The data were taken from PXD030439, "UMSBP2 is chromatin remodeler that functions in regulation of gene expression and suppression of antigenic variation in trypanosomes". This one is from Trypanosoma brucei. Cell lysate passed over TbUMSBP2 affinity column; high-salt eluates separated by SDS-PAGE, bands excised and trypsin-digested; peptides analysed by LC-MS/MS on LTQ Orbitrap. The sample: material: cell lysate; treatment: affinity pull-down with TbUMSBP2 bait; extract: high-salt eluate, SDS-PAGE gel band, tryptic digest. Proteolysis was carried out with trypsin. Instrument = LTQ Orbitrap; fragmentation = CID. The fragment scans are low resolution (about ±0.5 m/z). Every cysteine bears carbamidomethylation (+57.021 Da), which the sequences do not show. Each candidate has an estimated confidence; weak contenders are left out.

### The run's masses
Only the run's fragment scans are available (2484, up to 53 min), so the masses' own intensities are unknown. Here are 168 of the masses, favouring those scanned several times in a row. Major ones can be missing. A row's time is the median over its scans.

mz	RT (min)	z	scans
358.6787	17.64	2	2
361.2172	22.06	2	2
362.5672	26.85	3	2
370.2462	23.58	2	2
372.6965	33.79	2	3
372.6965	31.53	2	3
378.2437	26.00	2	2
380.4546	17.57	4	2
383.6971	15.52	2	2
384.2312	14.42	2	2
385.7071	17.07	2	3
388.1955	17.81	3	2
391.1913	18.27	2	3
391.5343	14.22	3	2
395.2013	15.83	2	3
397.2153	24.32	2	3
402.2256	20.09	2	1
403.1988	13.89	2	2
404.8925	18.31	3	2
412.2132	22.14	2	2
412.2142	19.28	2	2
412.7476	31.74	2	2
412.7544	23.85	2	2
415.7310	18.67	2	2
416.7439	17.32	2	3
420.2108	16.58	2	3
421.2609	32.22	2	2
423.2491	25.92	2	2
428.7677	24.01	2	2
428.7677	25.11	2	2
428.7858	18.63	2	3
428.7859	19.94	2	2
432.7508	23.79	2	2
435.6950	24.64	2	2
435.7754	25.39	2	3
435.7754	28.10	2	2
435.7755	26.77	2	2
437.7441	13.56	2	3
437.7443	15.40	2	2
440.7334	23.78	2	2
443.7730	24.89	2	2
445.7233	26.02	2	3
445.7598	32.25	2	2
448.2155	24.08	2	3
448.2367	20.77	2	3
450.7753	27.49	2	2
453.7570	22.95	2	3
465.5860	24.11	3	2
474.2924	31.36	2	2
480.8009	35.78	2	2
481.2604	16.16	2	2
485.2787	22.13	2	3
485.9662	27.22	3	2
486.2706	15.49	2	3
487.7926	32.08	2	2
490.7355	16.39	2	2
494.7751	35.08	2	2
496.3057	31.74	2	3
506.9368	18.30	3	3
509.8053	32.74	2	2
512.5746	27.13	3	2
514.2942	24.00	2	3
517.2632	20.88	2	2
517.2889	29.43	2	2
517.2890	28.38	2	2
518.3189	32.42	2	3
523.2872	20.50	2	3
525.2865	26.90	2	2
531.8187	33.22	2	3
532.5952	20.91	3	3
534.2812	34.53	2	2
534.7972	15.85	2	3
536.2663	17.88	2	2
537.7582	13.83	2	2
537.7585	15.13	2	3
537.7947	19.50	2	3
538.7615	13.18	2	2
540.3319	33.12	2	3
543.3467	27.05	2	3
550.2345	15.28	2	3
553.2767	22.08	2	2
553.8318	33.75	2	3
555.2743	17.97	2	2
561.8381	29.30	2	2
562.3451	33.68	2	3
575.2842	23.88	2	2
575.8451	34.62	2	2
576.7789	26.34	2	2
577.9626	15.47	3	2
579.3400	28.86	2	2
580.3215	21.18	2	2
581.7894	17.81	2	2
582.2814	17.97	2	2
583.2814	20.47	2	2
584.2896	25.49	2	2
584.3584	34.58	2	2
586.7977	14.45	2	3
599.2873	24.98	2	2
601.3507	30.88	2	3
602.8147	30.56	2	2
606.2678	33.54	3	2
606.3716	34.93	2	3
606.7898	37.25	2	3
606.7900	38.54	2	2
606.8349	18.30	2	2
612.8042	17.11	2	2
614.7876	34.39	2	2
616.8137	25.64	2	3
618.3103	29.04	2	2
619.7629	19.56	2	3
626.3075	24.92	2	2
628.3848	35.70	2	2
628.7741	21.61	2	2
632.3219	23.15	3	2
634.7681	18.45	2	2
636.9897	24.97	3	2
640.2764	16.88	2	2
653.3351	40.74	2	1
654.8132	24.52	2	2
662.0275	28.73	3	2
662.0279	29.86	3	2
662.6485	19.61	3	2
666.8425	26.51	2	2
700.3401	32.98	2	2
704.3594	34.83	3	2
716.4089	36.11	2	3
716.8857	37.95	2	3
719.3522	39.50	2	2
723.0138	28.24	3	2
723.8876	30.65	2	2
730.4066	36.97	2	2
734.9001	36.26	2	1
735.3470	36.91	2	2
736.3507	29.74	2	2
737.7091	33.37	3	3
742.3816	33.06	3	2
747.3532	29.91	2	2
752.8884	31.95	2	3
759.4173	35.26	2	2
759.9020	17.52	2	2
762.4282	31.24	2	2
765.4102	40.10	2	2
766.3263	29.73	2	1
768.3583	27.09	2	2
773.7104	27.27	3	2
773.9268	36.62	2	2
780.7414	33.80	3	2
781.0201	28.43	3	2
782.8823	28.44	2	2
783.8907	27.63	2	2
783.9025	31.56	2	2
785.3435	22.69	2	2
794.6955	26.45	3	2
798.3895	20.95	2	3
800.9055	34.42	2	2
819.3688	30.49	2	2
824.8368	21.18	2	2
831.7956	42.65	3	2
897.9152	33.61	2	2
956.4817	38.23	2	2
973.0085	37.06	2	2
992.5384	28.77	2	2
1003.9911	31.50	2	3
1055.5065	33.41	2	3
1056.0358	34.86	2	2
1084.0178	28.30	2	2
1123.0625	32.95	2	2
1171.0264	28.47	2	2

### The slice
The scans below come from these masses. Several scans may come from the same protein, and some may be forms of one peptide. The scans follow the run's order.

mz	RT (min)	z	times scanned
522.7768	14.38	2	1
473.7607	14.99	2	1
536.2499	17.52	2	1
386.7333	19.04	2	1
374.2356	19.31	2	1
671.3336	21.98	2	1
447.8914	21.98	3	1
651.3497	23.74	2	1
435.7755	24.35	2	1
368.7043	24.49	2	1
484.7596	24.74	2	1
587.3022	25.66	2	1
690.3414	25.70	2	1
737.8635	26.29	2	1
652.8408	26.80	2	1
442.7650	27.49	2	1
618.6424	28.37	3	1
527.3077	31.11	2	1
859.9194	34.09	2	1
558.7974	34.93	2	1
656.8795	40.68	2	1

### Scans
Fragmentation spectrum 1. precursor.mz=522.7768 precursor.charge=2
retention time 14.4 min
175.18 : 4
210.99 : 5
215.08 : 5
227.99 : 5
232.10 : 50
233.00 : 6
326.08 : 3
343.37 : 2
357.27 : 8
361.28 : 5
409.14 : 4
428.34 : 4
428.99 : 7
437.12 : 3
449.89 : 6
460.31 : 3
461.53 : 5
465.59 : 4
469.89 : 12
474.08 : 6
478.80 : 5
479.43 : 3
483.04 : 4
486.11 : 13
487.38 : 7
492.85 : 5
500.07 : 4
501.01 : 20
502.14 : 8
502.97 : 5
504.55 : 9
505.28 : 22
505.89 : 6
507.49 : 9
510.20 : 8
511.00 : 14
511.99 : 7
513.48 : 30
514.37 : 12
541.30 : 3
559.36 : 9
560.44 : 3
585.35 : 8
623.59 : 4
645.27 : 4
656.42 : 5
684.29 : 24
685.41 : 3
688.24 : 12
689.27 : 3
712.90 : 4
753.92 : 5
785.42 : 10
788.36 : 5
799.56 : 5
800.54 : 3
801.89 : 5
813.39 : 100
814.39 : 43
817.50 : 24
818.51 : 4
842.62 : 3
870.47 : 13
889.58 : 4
Call: AREEVVEGR
Confidence: 99%
Explained peaks:
ion	m/z
b7	813.39
y2	232.10
b7 isotope	814.39
precursor-H2O 2+	513.48
b6	684.29
y7	817.50
b4	486.11
b8	870.47
y6	688.24
a7	785.42
y5	559.36
b3	357.27
b5	585.35
b2-NH3	210.99
y2-NH3	215.08
y3	361.28
y7 isotope	818.51
y1	175.18
b6 isotope	685.41
y5 isotope	560.44
y5-H2O	541.30
y4	460.31
y6 isotope	689.27

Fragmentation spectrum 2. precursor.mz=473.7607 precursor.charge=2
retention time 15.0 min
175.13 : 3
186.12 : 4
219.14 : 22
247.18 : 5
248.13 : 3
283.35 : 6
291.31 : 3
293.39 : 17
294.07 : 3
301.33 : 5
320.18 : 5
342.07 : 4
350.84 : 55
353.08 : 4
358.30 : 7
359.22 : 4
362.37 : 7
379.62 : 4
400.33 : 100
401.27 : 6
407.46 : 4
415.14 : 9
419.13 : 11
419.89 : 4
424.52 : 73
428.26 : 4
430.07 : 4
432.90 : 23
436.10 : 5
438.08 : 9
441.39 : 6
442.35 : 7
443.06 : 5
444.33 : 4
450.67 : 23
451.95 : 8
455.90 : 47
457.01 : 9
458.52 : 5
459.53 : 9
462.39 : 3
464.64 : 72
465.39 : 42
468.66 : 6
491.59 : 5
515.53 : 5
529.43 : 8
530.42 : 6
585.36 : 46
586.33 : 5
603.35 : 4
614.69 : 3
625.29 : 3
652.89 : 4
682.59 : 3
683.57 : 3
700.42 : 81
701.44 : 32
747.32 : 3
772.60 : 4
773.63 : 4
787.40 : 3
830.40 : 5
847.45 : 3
Call: VFDGKPQR
Confidence: 99%
Explained peaks:
ion	m/z
y3	400.33
y6	700.42
y7 2+	424.52
precursor-H2O 2+	464.64
y6 2+	350.84
y5	585.36
y6 isotope	701.44
a2	219.14
y5 2+	293.39
b4	419.13
b5-H2O	529.43
b2	247.18
y5 isotope	586.33
y1	175.13
y7	847.45

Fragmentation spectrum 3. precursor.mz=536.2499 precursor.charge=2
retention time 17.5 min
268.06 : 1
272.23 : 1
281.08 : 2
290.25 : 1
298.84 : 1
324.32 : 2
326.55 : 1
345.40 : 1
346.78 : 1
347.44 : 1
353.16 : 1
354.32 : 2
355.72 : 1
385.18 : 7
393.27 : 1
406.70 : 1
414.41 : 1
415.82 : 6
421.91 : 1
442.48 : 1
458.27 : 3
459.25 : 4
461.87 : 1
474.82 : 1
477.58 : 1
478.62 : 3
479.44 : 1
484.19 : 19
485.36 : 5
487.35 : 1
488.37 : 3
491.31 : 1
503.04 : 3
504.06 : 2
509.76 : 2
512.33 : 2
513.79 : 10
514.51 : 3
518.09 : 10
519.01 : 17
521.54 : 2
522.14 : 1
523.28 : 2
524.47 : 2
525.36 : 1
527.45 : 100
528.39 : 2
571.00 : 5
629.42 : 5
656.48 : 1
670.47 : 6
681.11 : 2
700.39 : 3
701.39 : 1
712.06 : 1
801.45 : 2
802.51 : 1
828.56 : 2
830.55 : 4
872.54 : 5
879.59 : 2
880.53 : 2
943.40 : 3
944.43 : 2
Call: QLCEGPPDR
Confidence: 75%
Explained peaks:
ion	m/z
precursor-H2O 2+	527.45
y4	484.19
b3-NH3	385.18
y7 2+	415.82
y6	670.47
y4 isotope	485.36
y7	830.55
y8	943.40
y5-H2O	523.28
y8 isotope	944.43

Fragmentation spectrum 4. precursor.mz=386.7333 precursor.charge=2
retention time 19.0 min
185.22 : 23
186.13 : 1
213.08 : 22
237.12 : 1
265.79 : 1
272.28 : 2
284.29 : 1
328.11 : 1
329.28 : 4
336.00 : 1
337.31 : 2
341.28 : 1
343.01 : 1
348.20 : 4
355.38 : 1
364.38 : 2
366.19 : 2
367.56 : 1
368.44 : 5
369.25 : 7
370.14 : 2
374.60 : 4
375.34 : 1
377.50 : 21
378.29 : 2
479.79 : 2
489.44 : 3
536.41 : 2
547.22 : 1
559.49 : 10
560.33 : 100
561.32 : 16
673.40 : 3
Call: VIADNLK
Confidence: 90%
Explained peaks:
ion	m/z
y5	560.33
a2	185.22
b2	213.08
precursor-H2O 2+	377.50
y5 isotope	561.32
y6	673.40
y4	489.44
y6 2+	337.31

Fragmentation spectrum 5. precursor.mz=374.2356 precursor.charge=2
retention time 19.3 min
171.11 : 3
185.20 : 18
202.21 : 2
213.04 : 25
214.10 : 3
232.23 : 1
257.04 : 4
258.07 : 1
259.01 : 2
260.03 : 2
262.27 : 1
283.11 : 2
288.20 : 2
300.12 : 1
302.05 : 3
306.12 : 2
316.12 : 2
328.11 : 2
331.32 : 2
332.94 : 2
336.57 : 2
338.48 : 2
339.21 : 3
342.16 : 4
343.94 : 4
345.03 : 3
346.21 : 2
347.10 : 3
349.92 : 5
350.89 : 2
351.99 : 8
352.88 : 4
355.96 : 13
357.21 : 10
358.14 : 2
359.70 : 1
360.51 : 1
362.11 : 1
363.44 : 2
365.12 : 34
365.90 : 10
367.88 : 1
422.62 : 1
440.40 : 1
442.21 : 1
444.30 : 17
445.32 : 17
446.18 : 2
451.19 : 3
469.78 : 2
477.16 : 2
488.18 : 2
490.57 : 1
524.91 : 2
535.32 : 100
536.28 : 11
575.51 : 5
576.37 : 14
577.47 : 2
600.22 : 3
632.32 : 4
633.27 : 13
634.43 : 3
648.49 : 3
Call: VISTSLK
Confidence: 80%
Explained peaks:
ion	m/z
y5	535.32
precursor-H2O 2+	365.12
b2	213.04
a2	185.20
y5 isotope	536.28
y6	648.49
y3	347.10

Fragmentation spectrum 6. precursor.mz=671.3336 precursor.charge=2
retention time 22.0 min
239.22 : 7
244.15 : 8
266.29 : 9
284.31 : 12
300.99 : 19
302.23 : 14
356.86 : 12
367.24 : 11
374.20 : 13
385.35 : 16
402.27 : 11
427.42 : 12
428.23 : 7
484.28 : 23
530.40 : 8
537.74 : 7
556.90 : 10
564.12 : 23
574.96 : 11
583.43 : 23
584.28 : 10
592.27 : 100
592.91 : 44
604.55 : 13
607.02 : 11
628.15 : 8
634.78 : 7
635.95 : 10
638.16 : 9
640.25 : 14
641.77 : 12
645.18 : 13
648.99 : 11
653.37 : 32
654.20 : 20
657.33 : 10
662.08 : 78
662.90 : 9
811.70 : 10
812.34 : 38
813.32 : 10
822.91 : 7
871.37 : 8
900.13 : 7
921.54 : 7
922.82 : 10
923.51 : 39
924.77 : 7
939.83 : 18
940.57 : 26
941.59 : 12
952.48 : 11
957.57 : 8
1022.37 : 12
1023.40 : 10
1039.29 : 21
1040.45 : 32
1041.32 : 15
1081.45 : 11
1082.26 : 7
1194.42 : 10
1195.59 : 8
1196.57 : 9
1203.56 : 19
Call: SAGWQNDVVTHK
Confidence: 99%
Explained peaks:
ion	m/z
y10 2+	592.27
precursor-H2O 2+	662.08
y8-NH3	923.51
y7	812.34
b10-H2O	1040.45
y8	940.57
y4	484.28
y5	583.43
y9 2+	564.12
y3	385.35
b10-H2O isotope	1041.32
a4	374.20
y2	284.31
y8 isotope	941.59
b4	402.27
y3-H2O	367.24
y5 isotope	584.28
y7 isotope	813.32
y2-H2O	266.29
b9	957.57
b5	530.40
y11 2+	628.15

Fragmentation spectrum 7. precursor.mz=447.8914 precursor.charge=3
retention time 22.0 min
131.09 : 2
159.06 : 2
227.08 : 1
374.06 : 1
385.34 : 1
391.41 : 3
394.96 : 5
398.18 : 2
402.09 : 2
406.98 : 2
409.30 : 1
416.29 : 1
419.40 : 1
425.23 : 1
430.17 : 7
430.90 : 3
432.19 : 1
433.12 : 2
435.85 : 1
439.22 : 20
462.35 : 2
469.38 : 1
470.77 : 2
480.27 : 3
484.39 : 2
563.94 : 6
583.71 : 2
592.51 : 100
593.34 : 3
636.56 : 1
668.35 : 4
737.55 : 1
The same neutral mass as scan 6, in a different charge state and at about the same time. Shared peaks include that scan's b4, y4, y9 2+ and y10 2+.
Call: SAGWQNDVVTHK
Confidence: 99%
Explained peaks:
ion	m/z
y10 2+	592.51
y9 2+	563.94
y4	484.39
b4	402.09

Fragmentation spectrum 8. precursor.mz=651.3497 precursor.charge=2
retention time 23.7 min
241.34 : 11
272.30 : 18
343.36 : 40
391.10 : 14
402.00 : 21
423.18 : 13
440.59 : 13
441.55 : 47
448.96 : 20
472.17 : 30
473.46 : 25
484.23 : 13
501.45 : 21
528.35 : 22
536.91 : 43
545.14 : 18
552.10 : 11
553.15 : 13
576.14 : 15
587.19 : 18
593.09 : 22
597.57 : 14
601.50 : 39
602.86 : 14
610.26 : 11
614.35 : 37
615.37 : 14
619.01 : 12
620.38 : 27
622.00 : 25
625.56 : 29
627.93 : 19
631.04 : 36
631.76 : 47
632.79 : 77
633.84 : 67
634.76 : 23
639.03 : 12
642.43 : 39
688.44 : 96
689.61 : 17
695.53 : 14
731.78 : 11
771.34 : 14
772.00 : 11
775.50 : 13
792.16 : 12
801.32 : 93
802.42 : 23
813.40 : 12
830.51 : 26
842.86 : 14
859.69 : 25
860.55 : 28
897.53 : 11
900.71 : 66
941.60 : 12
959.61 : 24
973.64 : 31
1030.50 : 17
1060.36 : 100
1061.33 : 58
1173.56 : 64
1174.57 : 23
Call: KLCVLSEEAPR
Confidence: 99%
Explained peaks:
ion	m/z
y9	1060.36
y6	688.44
y7	801.32
y8	900.71
y10	1173.56
y9 isotope	1061.33
y3	343.36
precursor-H2O 2+	642.43
y5	601.50
b5	614.35
y4	472.17
b7	830.51
a4	473.46
b8	959.61
y7 isotope	802.42
y10 isotope	1174.57
b4	501.45
y2	272.30
y6 isotope	689.61
b9	1030.50
b5 isotope	615.37
b4-NH3	484.23
b7-NH3	813.40
b8-H2O	941.60

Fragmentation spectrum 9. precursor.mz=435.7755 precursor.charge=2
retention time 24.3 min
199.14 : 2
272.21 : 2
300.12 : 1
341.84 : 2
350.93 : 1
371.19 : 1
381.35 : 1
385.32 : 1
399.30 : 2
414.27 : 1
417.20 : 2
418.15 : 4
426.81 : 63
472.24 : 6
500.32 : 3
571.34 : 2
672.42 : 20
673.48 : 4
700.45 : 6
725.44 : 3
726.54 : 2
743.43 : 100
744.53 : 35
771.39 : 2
Call: no confident match

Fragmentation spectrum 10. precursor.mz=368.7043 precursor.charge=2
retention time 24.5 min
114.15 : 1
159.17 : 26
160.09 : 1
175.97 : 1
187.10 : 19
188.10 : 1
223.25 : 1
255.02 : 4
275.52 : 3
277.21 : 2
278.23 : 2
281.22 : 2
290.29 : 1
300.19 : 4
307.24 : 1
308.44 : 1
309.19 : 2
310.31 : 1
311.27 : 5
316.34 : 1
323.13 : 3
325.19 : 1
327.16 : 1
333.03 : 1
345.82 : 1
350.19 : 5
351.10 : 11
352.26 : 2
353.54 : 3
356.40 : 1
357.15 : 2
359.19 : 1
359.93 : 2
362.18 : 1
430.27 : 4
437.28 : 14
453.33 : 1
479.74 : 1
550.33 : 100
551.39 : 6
Call: no confident match

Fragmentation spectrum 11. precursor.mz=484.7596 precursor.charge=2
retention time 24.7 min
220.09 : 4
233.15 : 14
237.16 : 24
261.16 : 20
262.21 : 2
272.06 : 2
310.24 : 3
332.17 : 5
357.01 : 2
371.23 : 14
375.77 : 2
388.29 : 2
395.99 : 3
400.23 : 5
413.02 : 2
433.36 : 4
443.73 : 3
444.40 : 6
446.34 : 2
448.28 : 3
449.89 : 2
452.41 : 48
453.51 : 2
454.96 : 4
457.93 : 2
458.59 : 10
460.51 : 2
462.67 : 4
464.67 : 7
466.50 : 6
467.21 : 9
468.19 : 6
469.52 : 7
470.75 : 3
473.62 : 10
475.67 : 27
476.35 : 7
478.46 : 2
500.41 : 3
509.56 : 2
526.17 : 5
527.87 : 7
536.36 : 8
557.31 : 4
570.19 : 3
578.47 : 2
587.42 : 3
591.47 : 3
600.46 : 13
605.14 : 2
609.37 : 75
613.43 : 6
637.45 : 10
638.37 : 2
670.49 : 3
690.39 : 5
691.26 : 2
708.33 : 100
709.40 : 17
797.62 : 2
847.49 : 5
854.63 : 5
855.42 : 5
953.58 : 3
Call: IFATPEYK
Confidence: 98%
Explained peaks:
ion	m/z
y6	708.33
precursor-H2O 2+	475.67
b2	261.16
y6 isotope	709.40
a2	233.15
y5	637.45
y4	536.36
y7	855.42
y6-H2O	690.39
b3	332.17
b4	433.36
y2	310.24
y5 isotope	638.37
y6-H2O isotope	691.26

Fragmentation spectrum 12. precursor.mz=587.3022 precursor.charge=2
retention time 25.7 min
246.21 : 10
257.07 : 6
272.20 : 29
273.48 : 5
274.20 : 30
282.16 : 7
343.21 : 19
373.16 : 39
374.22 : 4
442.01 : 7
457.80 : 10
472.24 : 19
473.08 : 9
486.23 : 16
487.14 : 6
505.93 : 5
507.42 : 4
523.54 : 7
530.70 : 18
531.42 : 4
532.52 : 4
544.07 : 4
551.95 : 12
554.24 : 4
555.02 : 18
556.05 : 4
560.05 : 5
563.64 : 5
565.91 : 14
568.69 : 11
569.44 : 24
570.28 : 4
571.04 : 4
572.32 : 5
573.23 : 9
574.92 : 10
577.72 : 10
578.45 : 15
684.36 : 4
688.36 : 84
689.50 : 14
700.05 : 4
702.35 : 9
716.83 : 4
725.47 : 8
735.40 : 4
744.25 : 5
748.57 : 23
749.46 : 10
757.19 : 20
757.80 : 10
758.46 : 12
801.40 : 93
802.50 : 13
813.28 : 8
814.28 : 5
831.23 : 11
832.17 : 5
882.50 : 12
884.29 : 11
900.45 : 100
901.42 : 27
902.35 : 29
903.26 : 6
Relative to scan 8, this peptide measures about 128.10 Da lighter. Shared peaks include that scan's y2, y3, y4, y6, y7 and y8. Shifted by that mass: scan 8's b4 to 373.16 (b3 here), b5 to 486.23 (b4 here), b7 to 702.35 (b6 here), b9 to 902.35 (b8 here).
Call: LCVLSEEAPR
Confidence: 99%
Explained peaks:
ion	m/z
y8	900.45
y7	801.40
y6	688.36
b3	373.16
b2	274.20
b8	902.35
y2	272.20
y8 isotope	901.42
y3	343.21
y4	472.24
y9 2+	530.70
b4	486.23
precursor-H2O 2+	578.45
y6 isotope	689.50
y7 isotope	802.50
y8-H2O	882.50
a2	246.21
b6	702.35
b5	573.23
b7-H2O	813.28
b8 isotope	903.26
b4 isotope	487.14
b7-H2O isotope	814.28
b3 isotope	374.22
b6-H2O	684.36

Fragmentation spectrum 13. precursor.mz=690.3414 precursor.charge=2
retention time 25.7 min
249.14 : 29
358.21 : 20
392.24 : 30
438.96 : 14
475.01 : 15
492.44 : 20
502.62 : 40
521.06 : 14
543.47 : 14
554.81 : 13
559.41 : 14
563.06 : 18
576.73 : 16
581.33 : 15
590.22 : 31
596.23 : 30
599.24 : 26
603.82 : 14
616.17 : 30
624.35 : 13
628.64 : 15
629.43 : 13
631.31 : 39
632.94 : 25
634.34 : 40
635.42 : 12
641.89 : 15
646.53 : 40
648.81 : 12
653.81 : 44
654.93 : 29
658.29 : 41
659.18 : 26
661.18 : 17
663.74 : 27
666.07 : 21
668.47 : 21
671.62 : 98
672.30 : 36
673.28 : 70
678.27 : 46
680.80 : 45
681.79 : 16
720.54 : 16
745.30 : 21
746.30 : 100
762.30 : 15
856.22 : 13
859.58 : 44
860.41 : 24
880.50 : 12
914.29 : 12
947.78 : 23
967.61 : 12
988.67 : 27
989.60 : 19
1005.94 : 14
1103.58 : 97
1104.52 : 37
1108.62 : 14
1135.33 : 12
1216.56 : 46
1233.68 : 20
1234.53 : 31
Call: YLDELDEQQVK
Confidence: 99%
Explained peaks:
ion	m/z
y6	746.30
y9	1103.58
y10	1216.56
y7	859.58
y4	502.62
b5	634.34
y5	631.31
y9 isotope	1104.52
b3	392.24
a2	249.14
y8	988.67
b10	1233.68
y8 isotope	989.60
b4	521.06
b5 isotope	635.42

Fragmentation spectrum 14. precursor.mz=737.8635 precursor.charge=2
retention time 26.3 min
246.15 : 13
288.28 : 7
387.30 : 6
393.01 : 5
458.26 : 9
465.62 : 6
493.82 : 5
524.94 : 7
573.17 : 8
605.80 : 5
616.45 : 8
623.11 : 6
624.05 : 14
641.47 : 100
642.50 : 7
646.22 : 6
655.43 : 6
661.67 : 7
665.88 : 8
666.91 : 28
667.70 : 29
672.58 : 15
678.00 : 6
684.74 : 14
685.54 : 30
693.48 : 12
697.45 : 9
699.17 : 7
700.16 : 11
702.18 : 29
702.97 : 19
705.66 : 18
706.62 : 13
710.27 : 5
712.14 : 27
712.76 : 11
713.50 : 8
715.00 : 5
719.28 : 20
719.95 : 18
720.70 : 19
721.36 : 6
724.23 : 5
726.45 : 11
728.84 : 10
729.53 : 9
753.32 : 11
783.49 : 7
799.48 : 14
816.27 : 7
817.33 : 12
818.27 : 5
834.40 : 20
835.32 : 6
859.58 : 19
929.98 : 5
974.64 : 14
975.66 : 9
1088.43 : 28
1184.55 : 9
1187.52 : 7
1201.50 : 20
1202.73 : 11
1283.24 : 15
Call: CILNDM[+15.9949]APQQLR
Confidence: 99%
Explained peaks:
ion	m/z
y5	641.47
y9	1088.43
y10	1201.50
b7	834.40
y7	859.58
y8	974.64
a2	246.15
b7-NH3	817.33
precursor-H2O 2+	728.84
y10-NH3	1184.55
y8 isotope	975.66
b5	616.45
y2	288.28
b10	1187.52
b7-H2O	816.27
y5 isotope	642.50
b7 isotope	835.32
b3	387.30
b7-NH3 isotope	818.27

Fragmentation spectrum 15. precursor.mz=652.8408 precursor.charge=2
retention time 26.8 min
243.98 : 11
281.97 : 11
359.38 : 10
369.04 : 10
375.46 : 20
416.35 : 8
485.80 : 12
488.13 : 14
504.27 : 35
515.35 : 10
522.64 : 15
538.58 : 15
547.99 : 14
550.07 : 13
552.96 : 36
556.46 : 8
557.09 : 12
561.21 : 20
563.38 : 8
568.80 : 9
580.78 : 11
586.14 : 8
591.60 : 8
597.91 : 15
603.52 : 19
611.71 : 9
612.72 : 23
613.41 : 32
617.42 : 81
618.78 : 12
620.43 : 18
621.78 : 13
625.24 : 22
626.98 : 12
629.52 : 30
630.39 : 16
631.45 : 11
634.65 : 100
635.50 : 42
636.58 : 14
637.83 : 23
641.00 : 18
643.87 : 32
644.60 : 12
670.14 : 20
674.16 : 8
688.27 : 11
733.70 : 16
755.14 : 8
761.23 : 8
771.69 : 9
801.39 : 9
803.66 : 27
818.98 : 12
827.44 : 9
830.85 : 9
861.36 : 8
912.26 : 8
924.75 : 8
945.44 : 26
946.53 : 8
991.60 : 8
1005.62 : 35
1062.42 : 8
Call: EAVSDSVIETVR
Confidence: 99%
Explained peaks:
ion	m/z
y5	617.42
y10 2+	552.96
y4	504.27
y9	1005.62
precursor-H2O 2+	643.87
y7	803.66
y3	375.46
b7	688.27
b8	801.39

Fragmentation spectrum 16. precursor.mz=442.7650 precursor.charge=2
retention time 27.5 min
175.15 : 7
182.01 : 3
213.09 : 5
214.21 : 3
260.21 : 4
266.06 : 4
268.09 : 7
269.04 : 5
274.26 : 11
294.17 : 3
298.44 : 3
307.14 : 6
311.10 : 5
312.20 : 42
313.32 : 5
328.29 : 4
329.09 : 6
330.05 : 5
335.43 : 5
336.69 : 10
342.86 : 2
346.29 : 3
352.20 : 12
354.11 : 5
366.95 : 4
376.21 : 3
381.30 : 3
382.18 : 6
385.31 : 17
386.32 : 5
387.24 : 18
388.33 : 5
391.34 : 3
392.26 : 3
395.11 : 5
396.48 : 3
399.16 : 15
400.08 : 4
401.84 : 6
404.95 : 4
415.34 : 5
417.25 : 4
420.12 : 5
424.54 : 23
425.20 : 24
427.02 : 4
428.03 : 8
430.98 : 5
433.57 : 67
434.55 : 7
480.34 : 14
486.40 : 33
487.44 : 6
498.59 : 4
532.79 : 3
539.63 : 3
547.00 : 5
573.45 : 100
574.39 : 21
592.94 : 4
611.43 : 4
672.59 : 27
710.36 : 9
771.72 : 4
Call: DPVSVLVR
Confidence: 99%
Explained peaks:
ion	m/z
y5	573.45
precursor-H2O 2+	433.57
b3	312.20
y4	486.40
y6	672.59
y5 isotope	574.39
y3	387.24
y7 2+	385.31
b4	399.16
b5-H2O	480.34
y2	274.26
y6 2+	336.69
b7	710.36
y1	175.15
y4 isotope	487.44
y3 isotope	388.33
b2	213.09
b4 isotope	400.08
b6	611.43
b3-H2O	294.17
b4-H2O	381.30

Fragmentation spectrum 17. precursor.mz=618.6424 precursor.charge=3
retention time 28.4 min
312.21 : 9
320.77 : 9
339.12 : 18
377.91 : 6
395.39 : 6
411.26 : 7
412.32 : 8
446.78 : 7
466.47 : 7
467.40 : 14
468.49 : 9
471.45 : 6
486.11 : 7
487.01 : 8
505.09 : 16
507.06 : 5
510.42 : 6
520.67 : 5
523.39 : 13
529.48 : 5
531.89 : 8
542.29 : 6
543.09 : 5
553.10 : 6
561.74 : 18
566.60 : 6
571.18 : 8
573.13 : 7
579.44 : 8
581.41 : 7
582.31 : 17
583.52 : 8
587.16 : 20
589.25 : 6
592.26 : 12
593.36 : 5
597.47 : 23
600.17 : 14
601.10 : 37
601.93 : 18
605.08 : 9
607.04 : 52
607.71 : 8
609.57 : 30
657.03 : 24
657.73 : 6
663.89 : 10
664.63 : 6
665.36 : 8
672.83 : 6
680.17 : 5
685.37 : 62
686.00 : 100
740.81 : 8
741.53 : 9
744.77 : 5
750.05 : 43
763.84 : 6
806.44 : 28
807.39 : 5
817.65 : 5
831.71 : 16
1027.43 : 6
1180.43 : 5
Call: QNLEGGPINCNFVVHR
Confidence: 99%
Explained peaks:
ion	m/z
y12 2+	685.37
y13 2+	750.05
y14 2+	806.44
y11 2+	657.03
b3-NH3	339.12
b6-NH3	582.31
y8 2+	523.39
b12-H2O 2+	663.89
y2	312.21
y7 2+	466.47
y3	411.26
b12 2+	672.83
y4	510.42

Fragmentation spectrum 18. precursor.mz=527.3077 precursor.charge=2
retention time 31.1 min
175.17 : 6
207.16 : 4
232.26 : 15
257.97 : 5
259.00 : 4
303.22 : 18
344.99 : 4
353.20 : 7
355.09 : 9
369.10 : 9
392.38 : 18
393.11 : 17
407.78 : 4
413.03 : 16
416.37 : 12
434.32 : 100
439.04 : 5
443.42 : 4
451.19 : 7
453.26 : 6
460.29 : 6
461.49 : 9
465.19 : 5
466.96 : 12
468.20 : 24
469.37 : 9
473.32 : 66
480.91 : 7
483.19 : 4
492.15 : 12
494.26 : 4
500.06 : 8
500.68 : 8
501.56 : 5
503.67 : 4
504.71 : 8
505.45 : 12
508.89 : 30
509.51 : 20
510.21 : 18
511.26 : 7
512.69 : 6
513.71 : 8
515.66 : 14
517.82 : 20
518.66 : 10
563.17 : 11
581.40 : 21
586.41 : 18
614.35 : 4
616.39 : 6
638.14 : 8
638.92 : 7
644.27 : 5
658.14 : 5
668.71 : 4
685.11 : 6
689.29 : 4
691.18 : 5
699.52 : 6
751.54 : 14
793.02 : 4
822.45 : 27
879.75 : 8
Call: DAPALIGLAGR
Confidence: 99%
Explained peaks:
ion	m/z
y9 2+	434.32
y5	473.32
b9	822.45
b5	468.20
b6	581.40
y6	586.41
y3	303.22
y2	232.26
b8	751.54
y4	416.37
b5 isotope	469.37
b4	355.09
y7	699.52
y1	175.17

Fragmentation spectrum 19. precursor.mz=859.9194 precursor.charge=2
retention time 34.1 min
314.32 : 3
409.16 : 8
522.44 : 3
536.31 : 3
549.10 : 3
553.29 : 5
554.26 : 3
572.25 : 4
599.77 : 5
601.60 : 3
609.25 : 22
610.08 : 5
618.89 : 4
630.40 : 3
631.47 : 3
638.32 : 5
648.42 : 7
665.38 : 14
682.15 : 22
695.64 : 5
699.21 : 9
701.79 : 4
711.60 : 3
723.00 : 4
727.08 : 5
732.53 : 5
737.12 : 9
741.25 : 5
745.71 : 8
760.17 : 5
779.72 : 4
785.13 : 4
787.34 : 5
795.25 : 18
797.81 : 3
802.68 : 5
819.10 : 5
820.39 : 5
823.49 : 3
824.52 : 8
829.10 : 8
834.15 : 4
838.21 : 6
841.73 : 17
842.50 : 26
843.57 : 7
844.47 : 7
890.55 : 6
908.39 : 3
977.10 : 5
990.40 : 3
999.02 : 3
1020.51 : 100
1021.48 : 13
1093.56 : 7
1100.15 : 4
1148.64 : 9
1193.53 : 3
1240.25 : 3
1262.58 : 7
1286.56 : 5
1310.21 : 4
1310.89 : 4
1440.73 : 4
Call: VENNNQPQWSLFSR
Confidence: 99%
Explained peaks:
ion	m/z
y8	1020.51
b6-NH3	682.15
y5	609.25
y6	795.25
y8 isotope	1021.48
b6	699.21
y9	1148.64
y3	409.16
y10	1262.58
y5 isotope	610.08
b5-H2O	553.29

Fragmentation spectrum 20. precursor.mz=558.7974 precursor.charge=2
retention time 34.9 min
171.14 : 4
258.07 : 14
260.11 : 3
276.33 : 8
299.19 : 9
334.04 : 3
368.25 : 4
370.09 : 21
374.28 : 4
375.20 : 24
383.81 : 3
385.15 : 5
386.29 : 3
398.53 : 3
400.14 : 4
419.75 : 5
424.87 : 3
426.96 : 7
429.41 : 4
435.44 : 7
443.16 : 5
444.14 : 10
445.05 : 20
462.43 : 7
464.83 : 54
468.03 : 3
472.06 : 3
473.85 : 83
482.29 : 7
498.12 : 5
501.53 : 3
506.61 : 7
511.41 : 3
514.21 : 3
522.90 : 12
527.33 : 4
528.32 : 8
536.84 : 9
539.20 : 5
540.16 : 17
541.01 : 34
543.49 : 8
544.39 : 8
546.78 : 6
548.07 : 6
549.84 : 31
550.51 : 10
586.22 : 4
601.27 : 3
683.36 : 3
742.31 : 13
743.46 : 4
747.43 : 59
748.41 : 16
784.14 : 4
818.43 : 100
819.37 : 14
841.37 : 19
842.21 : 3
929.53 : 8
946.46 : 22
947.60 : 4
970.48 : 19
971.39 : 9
Call: GLQAWWVEK
Confidence: 99%
Explained peaks:
ion	m/z
y6	818.43
y7 2+	473.85
y5	747.43
y7-H2O 2+	464.83
precursor-H2O 2+	549.84
y3	375.20
y7	946.46
b4	370.09
b7	841.37
b8	970.48
y5 isotope	748.41
y2-H2O	258.07
y6 isotope	819.37
b6	742.31
b3	299.19
b8 isotope	971.39
y2	276.33
a5	528.32
y7-NH3	929.53
b5-NH3	539.20
b2	171.14
y5 2+	374.28
y7 isotope	947.60
b6 isotope	743.46
b7 isotope	842.21

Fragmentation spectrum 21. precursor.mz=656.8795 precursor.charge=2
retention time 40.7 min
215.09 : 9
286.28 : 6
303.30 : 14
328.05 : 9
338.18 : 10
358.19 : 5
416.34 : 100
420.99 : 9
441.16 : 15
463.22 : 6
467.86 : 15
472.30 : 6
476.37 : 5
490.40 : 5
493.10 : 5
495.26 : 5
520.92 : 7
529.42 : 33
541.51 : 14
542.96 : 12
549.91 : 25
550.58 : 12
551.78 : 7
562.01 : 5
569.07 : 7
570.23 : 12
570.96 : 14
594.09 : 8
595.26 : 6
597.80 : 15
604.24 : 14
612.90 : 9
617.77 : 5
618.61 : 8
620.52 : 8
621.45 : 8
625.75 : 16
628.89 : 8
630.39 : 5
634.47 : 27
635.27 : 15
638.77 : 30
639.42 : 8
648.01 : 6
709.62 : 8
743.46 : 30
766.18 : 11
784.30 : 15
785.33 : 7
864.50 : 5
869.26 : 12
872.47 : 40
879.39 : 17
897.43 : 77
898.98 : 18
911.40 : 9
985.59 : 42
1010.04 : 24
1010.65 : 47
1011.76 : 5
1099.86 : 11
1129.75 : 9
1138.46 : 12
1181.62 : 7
Call: DVLLEDVLLQR
Confidence: 99%
Explained peaks:
ion	m/z
y3	416.34
b8	897.43
b9	1010.65
y8	985.59
y7	872.47
y4	529.42
y6	743.46
y9 2+	549.91
b8-H2O	879.39
b4	441.16
b7	784.30
y2	303.30
b10	1138.46
b5	570.23
b3	328.05
b2	215.09
b7 isotope	785.33
y2-NH3	286.28
precursor-H2O 2+	648.01
b9 isotope	1011.76

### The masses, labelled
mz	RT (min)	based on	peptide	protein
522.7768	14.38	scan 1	AREEVVEGR	TB927.1.120
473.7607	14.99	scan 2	VFDGKPQR	TB927.1.120
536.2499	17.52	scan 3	QLCEGPPDR (uncertain)	TB927.1.120, if the peptide is right
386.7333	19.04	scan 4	VIADNLK	TB927.1.120 (or a close relative)
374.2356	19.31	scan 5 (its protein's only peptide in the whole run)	VISTSLK (uncertain)	Phosphodiesterase (Q38F42), if the peptide is right (rests on one peptide)
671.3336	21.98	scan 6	SAGWQNDVVTHK	TB927.1.120
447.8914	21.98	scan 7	SAGWQNDVVTHK	TB927.1.120
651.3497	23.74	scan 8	KLCVLSEEAPR	TB927.1.120
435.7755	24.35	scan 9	unknown	-
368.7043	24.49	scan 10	unknown	-
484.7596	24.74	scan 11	IFATPEYK	TB927.1.120
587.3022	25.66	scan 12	LCVLSEEAPR	TB927.1.120
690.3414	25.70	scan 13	YLDELDEQQVK	Tb07.28B13.500
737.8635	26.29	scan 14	CILNDM[+15.9949]APQQLR	25N24.85
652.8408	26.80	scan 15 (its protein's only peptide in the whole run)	EAVSDSVIETVR	Eukaryotic translation initiation factor 3 subunit 8, putative (Q38AD5) (rests on one peptide)
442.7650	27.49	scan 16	DPVSVLVR	Tb07.28B13.500
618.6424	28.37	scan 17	QNLEGGPINCNFVVHR	Tb07.28B13.500
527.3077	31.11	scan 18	DAPALIGLAGR	a variant or close relative of TB927.1.120
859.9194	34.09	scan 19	VENNNQPQWSLFSR	a variant or close relative of TB927.1.120
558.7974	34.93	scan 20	GLQAWWVEK	a variant or close relative of TB927.1.120
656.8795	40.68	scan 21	DVLLEDVLLQR	a variant or close relative of 25N24.85

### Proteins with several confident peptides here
- Scans 1, 2, 4, 6, 7, 8, 11, 12, 18, 19 and 20: 10 peptides of Retrotransposon hot spot (RHS) protein, putative retrotransposon hot spot protein 4 (RHS4), putative (TB927.1.120, Q8IFI8) or of its close relatives. Scan 3 may belong here too.
- Scans 13, 16 and 17: 3 peptides of C2 domain-containing protein (Tb07.28B13.500, Q57WH0). These scans cover residues 146-153, 271-286 and 697-707 of its 1241 residues.
- Scans 14 and 21: 2 peptides of Retrotransposon hot spot (RHS) protein, putative (25N24.85, Q585H2) or of its close relatives.